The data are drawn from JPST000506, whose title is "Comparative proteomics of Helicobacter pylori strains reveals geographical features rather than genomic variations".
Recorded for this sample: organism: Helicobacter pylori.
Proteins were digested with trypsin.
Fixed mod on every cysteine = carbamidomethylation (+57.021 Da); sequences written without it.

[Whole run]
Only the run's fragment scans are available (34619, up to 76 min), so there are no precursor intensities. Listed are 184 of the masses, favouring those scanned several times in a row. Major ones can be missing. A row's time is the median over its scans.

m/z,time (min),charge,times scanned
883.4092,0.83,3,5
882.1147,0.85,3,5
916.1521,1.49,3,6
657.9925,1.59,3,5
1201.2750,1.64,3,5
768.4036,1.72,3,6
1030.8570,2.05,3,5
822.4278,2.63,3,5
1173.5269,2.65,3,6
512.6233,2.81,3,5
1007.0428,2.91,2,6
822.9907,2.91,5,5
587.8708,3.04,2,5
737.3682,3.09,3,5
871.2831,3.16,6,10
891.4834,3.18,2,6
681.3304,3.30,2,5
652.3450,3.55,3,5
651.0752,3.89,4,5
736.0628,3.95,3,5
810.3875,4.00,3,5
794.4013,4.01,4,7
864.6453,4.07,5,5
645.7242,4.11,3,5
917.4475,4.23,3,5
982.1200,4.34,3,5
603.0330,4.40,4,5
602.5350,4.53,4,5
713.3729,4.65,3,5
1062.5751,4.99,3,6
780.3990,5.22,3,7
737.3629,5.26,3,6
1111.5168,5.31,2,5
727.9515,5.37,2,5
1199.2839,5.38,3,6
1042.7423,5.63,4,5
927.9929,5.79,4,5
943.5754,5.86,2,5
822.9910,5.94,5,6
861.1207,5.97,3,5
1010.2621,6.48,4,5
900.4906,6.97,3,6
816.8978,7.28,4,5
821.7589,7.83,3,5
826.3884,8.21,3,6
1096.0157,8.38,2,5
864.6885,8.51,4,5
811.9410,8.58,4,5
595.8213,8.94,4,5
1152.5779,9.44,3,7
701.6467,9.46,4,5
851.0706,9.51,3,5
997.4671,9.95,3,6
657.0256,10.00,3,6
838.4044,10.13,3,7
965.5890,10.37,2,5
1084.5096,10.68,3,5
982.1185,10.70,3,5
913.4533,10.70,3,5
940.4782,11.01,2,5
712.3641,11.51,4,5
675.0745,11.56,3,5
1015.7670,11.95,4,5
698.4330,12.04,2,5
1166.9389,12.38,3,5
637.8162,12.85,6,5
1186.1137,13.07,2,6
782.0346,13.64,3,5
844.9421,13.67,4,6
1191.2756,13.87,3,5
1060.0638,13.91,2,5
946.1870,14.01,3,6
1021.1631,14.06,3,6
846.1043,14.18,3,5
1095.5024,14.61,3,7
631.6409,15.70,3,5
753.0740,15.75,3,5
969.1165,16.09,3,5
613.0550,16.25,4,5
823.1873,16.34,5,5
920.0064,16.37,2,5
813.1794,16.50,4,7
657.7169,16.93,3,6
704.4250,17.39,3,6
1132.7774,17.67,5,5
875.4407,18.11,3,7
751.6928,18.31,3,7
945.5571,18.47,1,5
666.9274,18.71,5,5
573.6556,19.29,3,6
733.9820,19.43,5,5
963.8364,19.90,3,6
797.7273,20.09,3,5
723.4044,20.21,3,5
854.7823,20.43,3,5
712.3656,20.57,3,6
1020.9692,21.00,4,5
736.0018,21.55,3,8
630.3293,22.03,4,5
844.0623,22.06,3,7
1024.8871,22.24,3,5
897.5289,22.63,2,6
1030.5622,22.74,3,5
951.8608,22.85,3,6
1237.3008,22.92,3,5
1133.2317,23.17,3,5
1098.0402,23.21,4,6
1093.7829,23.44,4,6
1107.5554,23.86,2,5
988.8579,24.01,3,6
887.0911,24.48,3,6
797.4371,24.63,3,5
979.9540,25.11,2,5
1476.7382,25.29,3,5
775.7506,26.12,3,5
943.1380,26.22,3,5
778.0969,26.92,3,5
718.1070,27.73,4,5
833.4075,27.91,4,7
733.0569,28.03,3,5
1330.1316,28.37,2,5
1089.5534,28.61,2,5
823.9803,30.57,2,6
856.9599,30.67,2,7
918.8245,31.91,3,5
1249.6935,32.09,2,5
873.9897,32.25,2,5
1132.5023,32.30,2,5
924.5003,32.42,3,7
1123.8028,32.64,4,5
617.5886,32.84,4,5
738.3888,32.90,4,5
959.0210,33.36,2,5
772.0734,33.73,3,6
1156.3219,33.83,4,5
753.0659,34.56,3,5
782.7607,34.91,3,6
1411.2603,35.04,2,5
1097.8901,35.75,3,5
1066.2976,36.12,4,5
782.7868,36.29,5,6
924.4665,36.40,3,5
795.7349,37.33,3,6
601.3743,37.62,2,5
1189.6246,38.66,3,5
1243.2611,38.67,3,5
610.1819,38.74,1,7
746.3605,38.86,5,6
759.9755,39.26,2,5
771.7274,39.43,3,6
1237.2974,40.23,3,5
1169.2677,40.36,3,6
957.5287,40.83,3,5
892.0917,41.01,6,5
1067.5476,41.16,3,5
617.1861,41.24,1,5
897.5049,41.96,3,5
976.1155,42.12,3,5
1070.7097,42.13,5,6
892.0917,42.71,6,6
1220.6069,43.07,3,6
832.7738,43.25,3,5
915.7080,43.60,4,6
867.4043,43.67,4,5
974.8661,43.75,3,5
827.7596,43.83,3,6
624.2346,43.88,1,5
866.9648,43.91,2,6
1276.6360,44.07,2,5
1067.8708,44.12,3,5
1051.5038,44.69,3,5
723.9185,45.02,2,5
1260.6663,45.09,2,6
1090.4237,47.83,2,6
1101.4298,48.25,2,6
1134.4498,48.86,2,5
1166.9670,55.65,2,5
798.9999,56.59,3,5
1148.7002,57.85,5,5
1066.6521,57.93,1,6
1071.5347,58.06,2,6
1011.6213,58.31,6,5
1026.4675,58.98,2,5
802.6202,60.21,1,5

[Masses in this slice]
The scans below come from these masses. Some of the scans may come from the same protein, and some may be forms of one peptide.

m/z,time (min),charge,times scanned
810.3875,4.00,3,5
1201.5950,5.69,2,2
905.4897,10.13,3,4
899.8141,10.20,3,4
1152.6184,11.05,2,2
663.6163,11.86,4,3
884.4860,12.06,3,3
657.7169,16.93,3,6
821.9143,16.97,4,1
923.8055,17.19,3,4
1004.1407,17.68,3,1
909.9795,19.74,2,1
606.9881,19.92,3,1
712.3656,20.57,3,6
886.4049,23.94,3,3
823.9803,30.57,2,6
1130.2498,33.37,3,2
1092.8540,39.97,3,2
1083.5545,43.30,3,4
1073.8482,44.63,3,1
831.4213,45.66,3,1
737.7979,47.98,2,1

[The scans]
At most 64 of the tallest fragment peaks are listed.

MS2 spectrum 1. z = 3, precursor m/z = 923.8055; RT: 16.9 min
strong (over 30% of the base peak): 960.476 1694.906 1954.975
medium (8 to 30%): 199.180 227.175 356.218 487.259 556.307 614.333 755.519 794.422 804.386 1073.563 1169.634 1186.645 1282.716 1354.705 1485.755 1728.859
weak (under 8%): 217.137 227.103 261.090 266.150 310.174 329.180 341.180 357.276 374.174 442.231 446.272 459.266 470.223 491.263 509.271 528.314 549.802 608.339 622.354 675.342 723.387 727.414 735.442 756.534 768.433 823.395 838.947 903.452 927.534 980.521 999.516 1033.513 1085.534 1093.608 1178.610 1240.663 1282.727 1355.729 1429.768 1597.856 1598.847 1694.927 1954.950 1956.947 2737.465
Best candidate: LLEMISQPESGVMNFLSVAHYLYK (0.99)
Protein: DUF5644 domain-containing protein (F7218_01720, A0A7K1NYY0)
Ion assignments: a2 at 199.180, b2 at 227.175, y2 at 310.174, ISQ internal at 329.180, b3 at 356.218, LEM internal at 374.174, a4 at 459.266, PESGV internal at 470.223, b4 at 487.259, y5 at 723.387, y6 at 794.422, y8 at 980.521, y18-NH3++ at 1033.513, y19++ at 1085.534, y9 at 1093.608, y10 at 1240.663, y11 at 1354.705, y12 at 1485.755, y15 at 1728.859, y17 at 1954.975

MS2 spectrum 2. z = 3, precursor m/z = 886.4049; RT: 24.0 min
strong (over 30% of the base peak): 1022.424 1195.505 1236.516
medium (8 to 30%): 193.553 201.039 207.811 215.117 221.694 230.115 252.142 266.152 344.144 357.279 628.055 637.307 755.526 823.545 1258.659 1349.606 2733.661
Best candidate: M[+15.9949]GLCFQVLDDIIDVTQDEEESGK (0.60)
Protein: Polyprenyl synthetase family protein (C2842_04750, A0AAC8N0N9), if the peptide is right
Ion assignments: TQ internal at 230.115, LDD internal at 344.144, y9 at 1022.424, b10 at 1195.505, y11 at 1236.516, y12 at 1349.606

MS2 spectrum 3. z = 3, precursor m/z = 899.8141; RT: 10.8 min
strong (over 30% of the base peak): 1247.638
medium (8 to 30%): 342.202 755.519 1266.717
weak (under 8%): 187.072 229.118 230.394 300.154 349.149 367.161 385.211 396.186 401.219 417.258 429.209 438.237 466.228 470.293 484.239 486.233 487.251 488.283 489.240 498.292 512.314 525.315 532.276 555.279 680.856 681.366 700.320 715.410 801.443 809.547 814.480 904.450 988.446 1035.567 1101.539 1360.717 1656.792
Best candidate: [-17.0265]-QVSSVALNPFELYPQNLVNLNVQK (0.90)
Protein: a variant or close relative of Phosphoglucosamine mutase (glmM, P25177)
Ion assignments: b4-H2O at 367.161, b5-H2O at 466.228, b5 at 484.239, y4 at 488.283, b6 at 555.279, y6 at 715.410, y7 at 814.480, y11 at 1266.717

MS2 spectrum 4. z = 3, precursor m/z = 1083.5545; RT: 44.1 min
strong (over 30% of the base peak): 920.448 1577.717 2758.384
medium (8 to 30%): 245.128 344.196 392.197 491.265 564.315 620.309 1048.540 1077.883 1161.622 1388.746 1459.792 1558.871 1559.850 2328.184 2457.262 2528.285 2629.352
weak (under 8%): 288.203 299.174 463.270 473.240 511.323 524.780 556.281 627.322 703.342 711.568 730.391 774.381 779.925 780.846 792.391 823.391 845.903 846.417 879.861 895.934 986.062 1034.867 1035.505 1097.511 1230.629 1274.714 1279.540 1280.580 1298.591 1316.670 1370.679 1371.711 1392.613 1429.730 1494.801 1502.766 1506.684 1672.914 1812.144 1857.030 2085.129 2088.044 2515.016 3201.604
Best candidate: FPFVETAENEDLNAIVANILKPSGDFEIR (0.99)
Protein: Protein translocase subunit SecF (secF, Q9ZJ65)
Ion assignments: b2 at 245.128, y2 at 288.203, LNA internal at 299.174, PFV internal at 344.196, b3 at 392.197, a4 at 463.270, PFVE internal at 473.240, b4 at 491.265, y9++ at 524.780, y4 at 564.315, b5 at 620.309, b6-H2O at 703.342, y13++ at 730.391, b7-H2O at 774.381, y14++ at 779.925, b7 at 792.391, y7 at 823.391, y8 at 920.448, y9 at 1048.540, precursor-NH3+++ at 1077.883, y10 at 1161.622, y11 at 1274.714, b11 at 1279.540, y25-H2O++ at 1370.679, y12-NH3 at 1371.711, y12 at 1388.746, b12 at 1392.613, y13 at 1459.792, y27++ at 1502.766, b13 at 1506.684, y14 at 1558.871, b14 at 1577.717, y17 at 1857.030, y19 at 2085.129, b19 at 2088.044, y21 at 2328.184, y22 at 2457.262, y23 at 2528.285, y24 at 2629.352, y25 at 2758.384

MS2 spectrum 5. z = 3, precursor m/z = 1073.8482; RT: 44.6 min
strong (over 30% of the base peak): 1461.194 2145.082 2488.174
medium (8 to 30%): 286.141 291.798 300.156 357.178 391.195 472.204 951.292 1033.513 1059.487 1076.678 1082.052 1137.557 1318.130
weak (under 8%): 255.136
Best candidate: DAIGDLFSQITESAHTEEELSSQVEQLSR (0.60)
Protein: Methyl-accepting chemotaxis protein TlpB (tlpB, A0A7K1NYX8), if the peptide is right
Ion assignments: IGD internal at 286.141, b3 at 300.156, b4 at 357.178, b5 at 472.204, y23++ at 1318.130, y22 at 2488.174

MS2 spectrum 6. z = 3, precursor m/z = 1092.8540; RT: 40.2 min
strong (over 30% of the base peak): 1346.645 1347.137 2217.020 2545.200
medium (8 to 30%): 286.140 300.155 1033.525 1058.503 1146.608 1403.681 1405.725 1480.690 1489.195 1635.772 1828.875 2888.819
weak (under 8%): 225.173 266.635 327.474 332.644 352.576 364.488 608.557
Best candidate: unassigned

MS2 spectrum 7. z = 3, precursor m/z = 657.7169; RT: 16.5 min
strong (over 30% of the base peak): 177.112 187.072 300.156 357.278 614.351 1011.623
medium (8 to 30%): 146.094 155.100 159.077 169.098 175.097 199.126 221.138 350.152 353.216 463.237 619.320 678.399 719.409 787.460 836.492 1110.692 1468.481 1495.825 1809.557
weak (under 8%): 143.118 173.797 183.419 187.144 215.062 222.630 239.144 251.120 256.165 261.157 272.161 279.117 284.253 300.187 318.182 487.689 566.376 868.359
Best candidate: DALVAFMLVGVLKPVVGDK (0.90)
Protein: D-3-phosphoglycerate dehydrogenase (EGV97_04105, A0A1V3BLR2)
Ion assignments: a2 at 159.077, b2 at 187.072, VGV internal at 256.165, a3 at 272.161, b3 at 300.156, VAF internal at 318.182, AFM internal at 350.152, AFML internal at 463.237, y6 at 614.351, b14-NH3++ at 719.409, y16++ at 836.492, y10 at 1011.623, y11 at 1110.692

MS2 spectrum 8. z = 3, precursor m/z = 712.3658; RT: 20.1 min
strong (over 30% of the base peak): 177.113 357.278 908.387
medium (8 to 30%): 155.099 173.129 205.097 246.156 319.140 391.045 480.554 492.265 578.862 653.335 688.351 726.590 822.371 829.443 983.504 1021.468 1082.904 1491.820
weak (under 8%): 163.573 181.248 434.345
Best candidate: NPYELLVATILSAQCTDAR (0.30) or NPYELLVATLLSAQCTDAR (0.30)
Protein: Endonuclease III (nth, A0AAN1K0L1), if the peptide is right
Ion assignments, taking the likeliest candidate: y2 at 246.156, b7 at 829.443, y8 at 908.387, b9-H2O at 983.504, y9 at 1021.468

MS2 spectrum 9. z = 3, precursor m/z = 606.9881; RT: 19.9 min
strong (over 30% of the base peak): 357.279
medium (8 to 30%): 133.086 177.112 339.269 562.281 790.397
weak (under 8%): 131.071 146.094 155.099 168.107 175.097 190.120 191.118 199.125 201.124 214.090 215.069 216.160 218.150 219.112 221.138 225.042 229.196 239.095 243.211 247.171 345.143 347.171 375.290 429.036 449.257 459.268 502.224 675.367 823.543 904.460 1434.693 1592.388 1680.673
Best candidate: AFQIIDDLLDITQDAK (0.90)
Protein: Polyprenyl synthetase (CV728_06185, A0A518YG99)
Ion assignments: a2 at 191.118, y2-NH3 at 201.124, y2 at 218.150, b2 at 219.112, b3 at 347.171, y5 at 562.281, y6 at 675.367, y7 at 790.397

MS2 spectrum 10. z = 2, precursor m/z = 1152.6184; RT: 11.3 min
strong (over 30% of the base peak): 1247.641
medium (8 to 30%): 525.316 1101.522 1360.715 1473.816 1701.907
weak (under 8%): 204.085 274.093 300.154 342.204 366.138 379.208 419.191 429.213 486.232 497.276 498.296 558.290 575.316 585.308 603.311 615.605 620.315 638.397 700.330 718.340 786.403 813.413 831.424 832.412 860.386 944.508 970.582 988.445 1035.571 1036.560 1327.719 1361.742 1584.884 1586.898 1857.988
Best candidate: EGLFGVDILIPDFSYLHQIK (0.99)
Protein: Ribonuclease J (rnj, P56185)
Ion assignments: b3 at 300.154, DIL internal at 342.204, LHQ internal at 379.208, FGVD internal at 419.191, b4-H2O at 429.213, b5-H2O at 486.232, y4 at 525.316, a6 at 575.316, b6-H2O at 585.308, b6 at 603.311, y5 at 638.397, b7-H2O at 700.330, b7 at 718.340, b8-H2O at 813.413, b8 at 831.424, b9 at 944.508, y8 at 1035.571, y10 at 1247.641, y11 at 1360.715, y12 at 1473.816, y13 at 1586.898, y14 at 1701.907, y16 at 1857.988

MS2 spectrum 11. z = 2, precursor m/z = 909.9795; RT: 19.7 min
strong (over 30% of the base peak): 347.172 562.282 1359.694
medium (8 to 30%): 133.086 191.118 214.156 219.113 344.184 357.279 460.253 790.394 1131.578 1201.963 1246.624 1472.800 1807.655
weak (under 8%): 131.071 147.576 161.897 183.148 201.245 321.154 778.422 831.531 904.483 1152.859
The same neutral mass as scan 9, in a different charge state and at about the same time. The peaks in common include scan 9's b2, b3, y5 and y7.
Best candidate: AFQIIDDLLDITQDAK (0.90)
Protein: Polyprenyl synthetase (CV728_06185, A0A518YG99)
Ion assignments: a2 at 191.118, b2 at 219.113, b3 at 347.172, b4 at 460.253, y5 at 562.282, y7 at 790.394, y10 at 1131.578, y11 at 1246.624, y12 at 1359.694, y13 at 1472.800

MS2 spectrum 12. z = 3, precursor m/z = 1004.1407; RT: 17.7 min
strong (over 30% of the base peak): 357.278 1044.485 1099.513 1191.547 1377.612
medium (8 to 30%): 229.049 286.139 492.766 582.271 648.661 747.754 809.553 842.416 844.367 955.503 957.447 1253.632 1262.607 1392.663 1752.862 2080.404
Best candidate: SLYHNQVLSGFAGSTADAFSLFDMFER (0.90)
Protein: ATP-dependent protease subunit HslV (hslV, O25253)
Ion assignments: y4 at 582.271, b7 at 842.416, y6 at 844.367, b8 at 955.503, y7 at 957.447, y8 at 1044.485, y9 at 1191.547, y10 at 1262.607, y11 at 1377.612

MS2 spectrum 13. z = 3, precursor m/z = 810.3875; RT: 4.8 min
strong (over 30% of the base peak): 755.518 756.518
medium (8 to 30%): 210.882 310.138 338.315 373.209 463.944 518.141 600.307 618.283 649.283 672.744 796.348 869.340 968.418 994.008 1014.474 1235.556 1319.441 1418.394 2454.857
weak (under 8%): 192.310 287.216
Best candidate: VLCDFDAFLLPETLM[+15.9949]SGMPEK (0.45) or VLCDFDAFLLPETLMSGM[+15.9949]PEK (0.15)
Protein: Uncharacterized protein (F7218_05970, A0A7K1P129), if the peptide is right
Ion assignments, taking the likeliest candidate: y3 at 373.209, y11++ at 618.283, b8 at 968.418, y11 at 1235.556

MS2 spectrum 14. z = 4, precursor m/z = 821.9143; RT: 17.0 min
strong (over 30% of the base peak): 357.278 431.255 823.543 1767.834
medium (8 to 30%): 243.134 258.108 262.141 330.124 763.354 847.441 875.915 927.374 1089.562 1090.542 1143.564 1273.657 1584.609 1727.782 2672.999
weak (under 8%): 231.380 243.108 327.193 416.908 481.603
Best candidate: IETQTESNAHTLIEEAMLLANQSSANLLDK (0.60)
Protein: VacB/RNase II family 3'-5' exoribonuclease (HG562_06125, A0AAE7P5V4), if the peptide is right
Ion assignments: b2 at 243.134, y2 at 262.141, y8 at 847.441, b16-NH3++ at 875.915, y10 at 1089.562, y11-NH3 at 1143.564, y12 at 1273.657, b16 at 1767.834

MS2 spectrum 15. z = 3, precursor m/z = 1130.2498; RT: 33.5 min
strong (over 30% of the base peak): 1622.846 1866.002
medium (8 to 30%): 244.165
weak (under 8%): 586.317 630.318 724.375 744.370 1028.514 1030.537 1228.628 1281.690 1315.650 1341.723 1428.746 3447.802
Best candidate: LLSNTQSAFDQGIALSSNIISAVNSLNPSNNAK (0.60)
Protein: a variant or close relative of Outer membrane protein (DD776_06370, A0A496J7Q8), if the peptide is right
Ion assignments: y6 at 630.318, y7 at 744.370, y12 at 1228.628, y13 at 1315.650, y14 at 1428.746

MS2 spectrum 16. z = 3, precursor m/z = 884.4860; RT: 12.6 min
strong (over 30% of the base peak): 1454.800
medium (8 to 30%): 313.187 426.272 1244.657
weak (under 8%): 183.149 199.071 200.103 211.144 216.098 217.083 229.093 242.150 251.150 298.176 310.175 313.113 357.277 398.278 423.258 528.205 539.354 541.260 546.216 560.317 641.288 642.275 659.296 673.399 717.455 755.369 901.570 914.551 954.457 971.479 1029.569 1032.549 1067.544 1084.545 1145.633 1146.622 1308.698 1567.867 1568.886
Best candidate: DTNNTLIQALIPISQDLQIHIYK (0.99)
Protein: a variant or close relative of Metalloendopeptidase like protein (NCTC13338_01021, A0A377IRH3)
Ion assignments: IP-CO internal at 183.149, b2-H2O at 199.071, QA internal at 200.103, IP internal at 211.144, TN internal at 216.098, b2 at 217.083, NN internal at 229.093, IQ internal at 242.150, IH internal at 251.150, PIS internal at 298.176, y2 at 310.175, b3-H2O at 313.113, IQA internal at 313.187, y3 at 423.258, LIQA internal at 426.272, b5-H2O at 528.205, PISQD internal at 541.260, b5 at 546.216, y4 at 560.317, b6-H2O at 641.288, b6-NH3 at 642.275, b6 at 659.296, y5 at 673.399, b7-NH3 at 755.369, y7 at 914.551, b9-NH3 at 954.457, b9 at 971.479, y8 at 1029.569, b10-NH3 at 1067.544, b10 at 1084.545, y10 at 1244.657, y12 at 1454.800, y13 at 1567.867

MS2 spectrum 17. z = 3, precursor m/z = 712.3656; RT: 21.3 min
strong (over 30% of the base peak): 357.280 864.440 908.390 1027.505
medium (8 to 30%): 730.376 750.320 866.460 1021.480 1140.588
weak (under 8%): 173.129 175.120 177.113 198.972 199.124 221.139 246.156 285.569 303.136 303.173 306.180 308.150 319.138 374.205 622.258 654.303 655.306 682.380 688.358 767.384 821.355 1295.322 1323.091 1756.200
Best candidate: NPYELLVATILSAQCTDAR (0.45) or NPYELLVATLLSAQCTDAR (0.45)
Protein: Endonuclease III (nth, A0AAN1K0L1)
Ion assignments, taking the likeliest candidate: y1 at 175.120, y2 at 246.156, y5 at 622.258, b6 at 730.376, y6 at 750.320, y7 at 821.355, y8 at 908.390, y9 at 1021.480
Apparently also in the isolation window: QNVVLGALSIIYPLYMGGAR, 3+, precursor 712.40. Ions: y6 at 654.303, y7 at 767.384, y8 at 864.440, y9 at 1027.505, y10 at 1140.588

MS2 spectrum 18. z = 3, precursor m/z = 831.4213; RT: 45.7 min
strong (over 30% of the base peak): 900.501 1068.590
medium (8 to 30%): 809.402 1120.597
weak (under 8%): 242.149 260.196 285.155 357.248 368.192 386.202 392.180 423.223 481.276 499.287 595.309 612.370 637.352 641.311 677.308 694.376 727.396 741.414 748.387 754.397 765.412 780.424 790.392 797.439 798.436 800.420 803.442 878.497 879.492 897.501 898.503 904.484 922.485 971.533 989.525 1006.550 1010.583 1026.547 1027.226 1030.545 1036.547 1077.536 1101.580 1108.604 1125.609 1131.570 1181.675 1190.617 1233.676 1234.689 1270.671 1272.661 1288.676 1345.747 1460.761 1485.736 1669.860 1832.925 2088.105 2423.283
Best candidate: FGLDNLYALCEEAFHILEPLK (0.90)
Protein: Phosphopentomutase (deoB, A0A7K1P0U7)
Ion assignments: y2 at 260.196, y3 at 357.248, y12 at 1485.736, y14 at 1669.860, y15 at 1832.925

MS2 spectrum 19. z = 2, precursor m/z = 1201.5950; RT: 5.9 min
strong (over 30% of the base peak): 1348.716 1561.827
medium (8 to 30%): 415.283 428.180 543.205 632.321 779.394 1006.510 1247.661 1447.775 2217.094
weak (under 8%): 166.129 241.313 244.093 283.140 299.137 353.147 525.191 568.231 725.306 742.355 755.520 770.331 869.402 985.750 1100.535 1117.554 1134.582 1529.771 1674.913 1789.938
Best candidate: NAPSNEDLNVTLQNIFNEIEK (0.99)
Protein: site-specific DNA-methyltransferase (adenine-specific) (EC518_01845, A0A438XZ86)
Ion assignments: NE internal at 244.093, b3 at 283.140, PSN internal at 299.137, b4-NH3 at 353.147, PSNE internal at 428.180, PSNED internal at 543.205, y5 at 632.321, y6 at 779.394, y8 at 1006.510, y19-NH3++ at 1100.535, y9-NH3 at 1117.554, y9 at 1134.582, y10 at 1247.661, y11 at 1348.716, y12 at 1447.775, y13 at 1561.827, y14 at 1674.913, y15 at 1789.938, y19 at 2217.094

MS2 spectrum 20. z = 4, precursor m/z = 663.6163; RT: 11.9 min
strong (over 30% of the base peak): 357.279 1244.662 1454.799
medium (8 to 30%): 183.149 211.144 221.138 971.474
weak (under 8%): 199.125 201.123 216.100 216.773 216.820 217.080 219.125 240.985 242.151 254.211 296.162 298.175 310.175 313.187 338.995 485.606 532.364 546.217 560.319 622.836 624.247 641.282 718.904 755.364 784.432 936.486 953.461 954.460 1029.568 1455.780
Same neutral mass as scan 16, in a different charge state. Recurring here: scan 16's b2, b5, b9, y2, y4, y8, y10 and y12.
Best candidate: DTNNTLIQALIPISQDLQIHIYK (0.90)
Protein: a variant or close relative of Metalloendopeptidase like protein (NCTC13338_01021, A0A377IRH3)
Ion assignments: IP-CO internal at 183.149, IS internal at 201.123, IP internal at 211.144, TN internal at 216.100, b2 at 217.080, IQ internal at 242.151, PIS internal at 298.175, y2 at 310.175, IQA internal at 313.187, y12+++ at 485.606, b5 at 546.217, y4 at 560.319, y10++ at 622.836, b6-H2O at 641.282, y12-H2O++ at 718.904, b7-NH3 at 755.364, y13++ at 784.432, b9-H2O at 953.461, b9-NH3 at 954.460, b9 at 971.474, y8 at 1029.568, y10 at 1244.662, y12 at 1454.799

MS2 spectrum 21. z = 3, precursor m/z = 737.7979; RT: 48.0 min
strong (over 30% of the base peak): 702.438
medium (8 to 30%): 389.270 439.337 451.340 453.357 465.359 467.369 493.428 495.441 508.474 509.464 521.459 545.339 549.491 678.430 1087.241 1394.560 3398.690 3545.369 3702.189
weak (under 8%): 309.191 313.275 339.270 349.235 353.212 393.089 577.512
Best candidate: no confident match

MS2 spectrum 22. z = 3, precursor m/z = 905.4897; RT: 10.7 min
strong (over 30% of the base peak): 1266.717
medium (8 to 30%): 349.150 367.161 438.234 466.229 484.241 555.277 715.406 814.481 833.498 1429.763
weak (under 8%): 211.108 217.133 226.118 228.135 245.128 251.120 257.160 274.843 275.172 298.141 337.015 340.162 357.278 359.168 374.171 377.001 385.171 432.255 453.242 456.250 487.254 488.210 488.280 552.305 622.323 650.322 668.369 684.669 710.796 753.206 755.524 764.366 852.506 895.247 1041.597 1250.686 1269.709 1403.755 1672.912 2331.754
Compared with scan 3, this peptide measures about 17.03 Da heavier. Recurring here: scan 3's y4, y6, y7 and y11.
Best candidate: QVSSVALNPFELYPQNLVNLNVQK (0.90)
Protein: a variant or close relative of Phosphoglucosamine mutase (glmM, P25177)
Ion assignments: b2-NH3 at 211.108, PF-CO internal at 217.133, PQ internal at 226.118, b2 at 228.135, PF internal at 245.128, y2-H2O at 257.160, y2 at 275.172, b3-NH3 at 298.141, PQN internal at 340.162, NPF internal at 359.168, PFE internal at 374.171, b4-NH3 at 385.171, PQNL internal at 453.242, b5-NH3 at 484.241, PFEL internal at 487.254, NPFE internal at 488.210, y4 at 488.280, b6-NH3 at 555.277, b7-NH3 at 668.369, y6 at 715.406, y7 at 814.481, y9 at 1041.597, y11 at 1266.717, y12 at 1429.763

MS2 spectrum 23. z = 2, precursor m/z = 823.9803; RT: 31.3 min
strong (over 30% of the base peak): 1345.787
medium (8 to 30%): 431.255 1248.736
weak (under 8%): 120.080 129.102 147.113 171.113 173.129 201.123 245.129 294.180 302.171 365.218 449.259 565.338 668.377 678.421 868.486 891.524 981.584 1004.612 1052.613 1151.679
Best candidate: SLTPPFLNVLSLAFK (0.99)
Protein: Uncharacterized protein (F7218_05970, A0A7K1P129)
Ion assignments: imm. F at 120.080, y1-H2O at 129.102, y1 at 147.113, a2 at 173.129, b2 at 201.123, PF internal at 245.129, y2 at 294.180, b3 at 302.171, y3 at 365.218, y5 at 565.338, PPFLNV internal at 668.377, y6 at 678.421, y8 at 891.524, y9 at 1004.612, y10 at 1151.679, y11 at 1248.736, y12 at 1345.787

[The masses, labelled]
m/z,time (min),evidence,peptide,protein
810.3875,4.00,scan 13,VLCDFDAFLLPETLM[+15.9949]SGMPEK (only a guess),"Uncharacterized protein (A0A7K1P129), if the peptide is right"
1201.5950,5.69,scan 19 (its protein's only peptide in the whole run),NAPSNEDLNVTLQNIFNEIEK,site-specific DNA-methyltransferase (adenine-specific) (A0A438XZ86) (rests on one peptide)
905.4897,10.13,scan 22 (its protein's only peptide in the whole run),QVSSVALNPFELYPQNLVNLNVQK,a variant or close relative of glmM (rests on one peptide)
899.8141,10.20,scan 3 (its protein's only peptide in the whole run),[-17.0265]-QVSSVALNPFELYPQNLVNLNVQK,a variant or close relative of glmM (rests on one peptide)
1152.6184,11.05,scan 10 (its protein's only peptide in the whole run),EGLFGVDILIPDFSYLHQIK,rnj (rests on one peptide)
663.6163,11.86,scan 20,DTNNTLIQALIPISQDLQIHIYK,a variant or close relative of Metalloendopeptidase like protein (A0A377IRH3)
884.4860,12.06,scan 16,DTNNTLIQALIPISQDLQIHIYK,a variant or close relative of Metalloendopeptidase like protein (A0A377IRH3)
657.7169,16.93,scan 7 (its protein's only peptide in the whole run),DALVAFMLVGVLKPVVGDK,D-3-phosphoglycerate dehydrogenase (A0A1V3BLR2) (rests on one peptide)
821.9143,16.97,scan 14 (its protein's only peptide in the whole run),IETQTESNAHTLIEEAMLLANQSSANLLDK (uncertain),"VacB/RNase II family 3'-5' exoribonuclease (A0AAE7P5V4), if the peptide is right (rests on one peptide)"
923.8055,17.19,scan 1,LLEMISQPESGVMNFLSVAHYLYK,DUF5644 domain-containing protein (A0A7K1NYY0)
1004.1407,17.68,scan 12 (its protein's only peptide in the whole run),SLYHNQVLSGFAGSTADAFSLFDMFER,hslV (rests on one peptide)
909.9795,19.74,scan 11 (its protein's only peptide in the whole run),AFQIIDDLLDITQDAK,Polyprenyl synthetase (A0A518YG99) (rests on one peptide)
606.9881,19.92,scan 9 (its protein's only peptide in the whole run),AFQIIDDLLDITQDAK,Polyprenyl synthetase (A0A518YG99) (rests on one peptide)
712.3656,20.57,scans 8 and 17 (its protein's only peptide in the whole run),NPYELLVATILSAQCTDAR (I or L uncertain),nth (rests on one peptide)
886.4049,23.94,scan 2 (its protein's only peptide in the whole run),M[+15.9949]GLCFQVLDDIIDVTQDEEESGK (uncertain),"Polyprenyl synthetase family protein (A0AAC8N0N9), if the peptide is right (rests on one peptide)"
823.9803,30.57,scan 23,SLTPPFLNVLSLAFK,Uncharacterized protein (A0A7K1P129)
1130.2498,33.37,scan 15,LLSNTQSAFDQGIALSSNIISAVNSLNPSNNAK (uncertain),"a variant or close relative of Outer membrane protein (A0A496J7Q8), if the peptide is right"
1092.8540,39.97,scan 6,unknown,-
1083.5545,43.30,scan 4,FPFVETAENEDLNAIVANILKPSGDFEIR,secF
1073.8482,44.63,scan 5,DAIGDLFSQITESAHTEEELSSQVEQLSR (uncertain),"tlpB, if the peptide is right"
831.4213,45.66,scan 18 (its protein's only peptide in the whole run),FGLDNLYALCEEAFHILEPLK,deoB (rests on one peptide)
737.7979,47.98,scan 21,unknown,-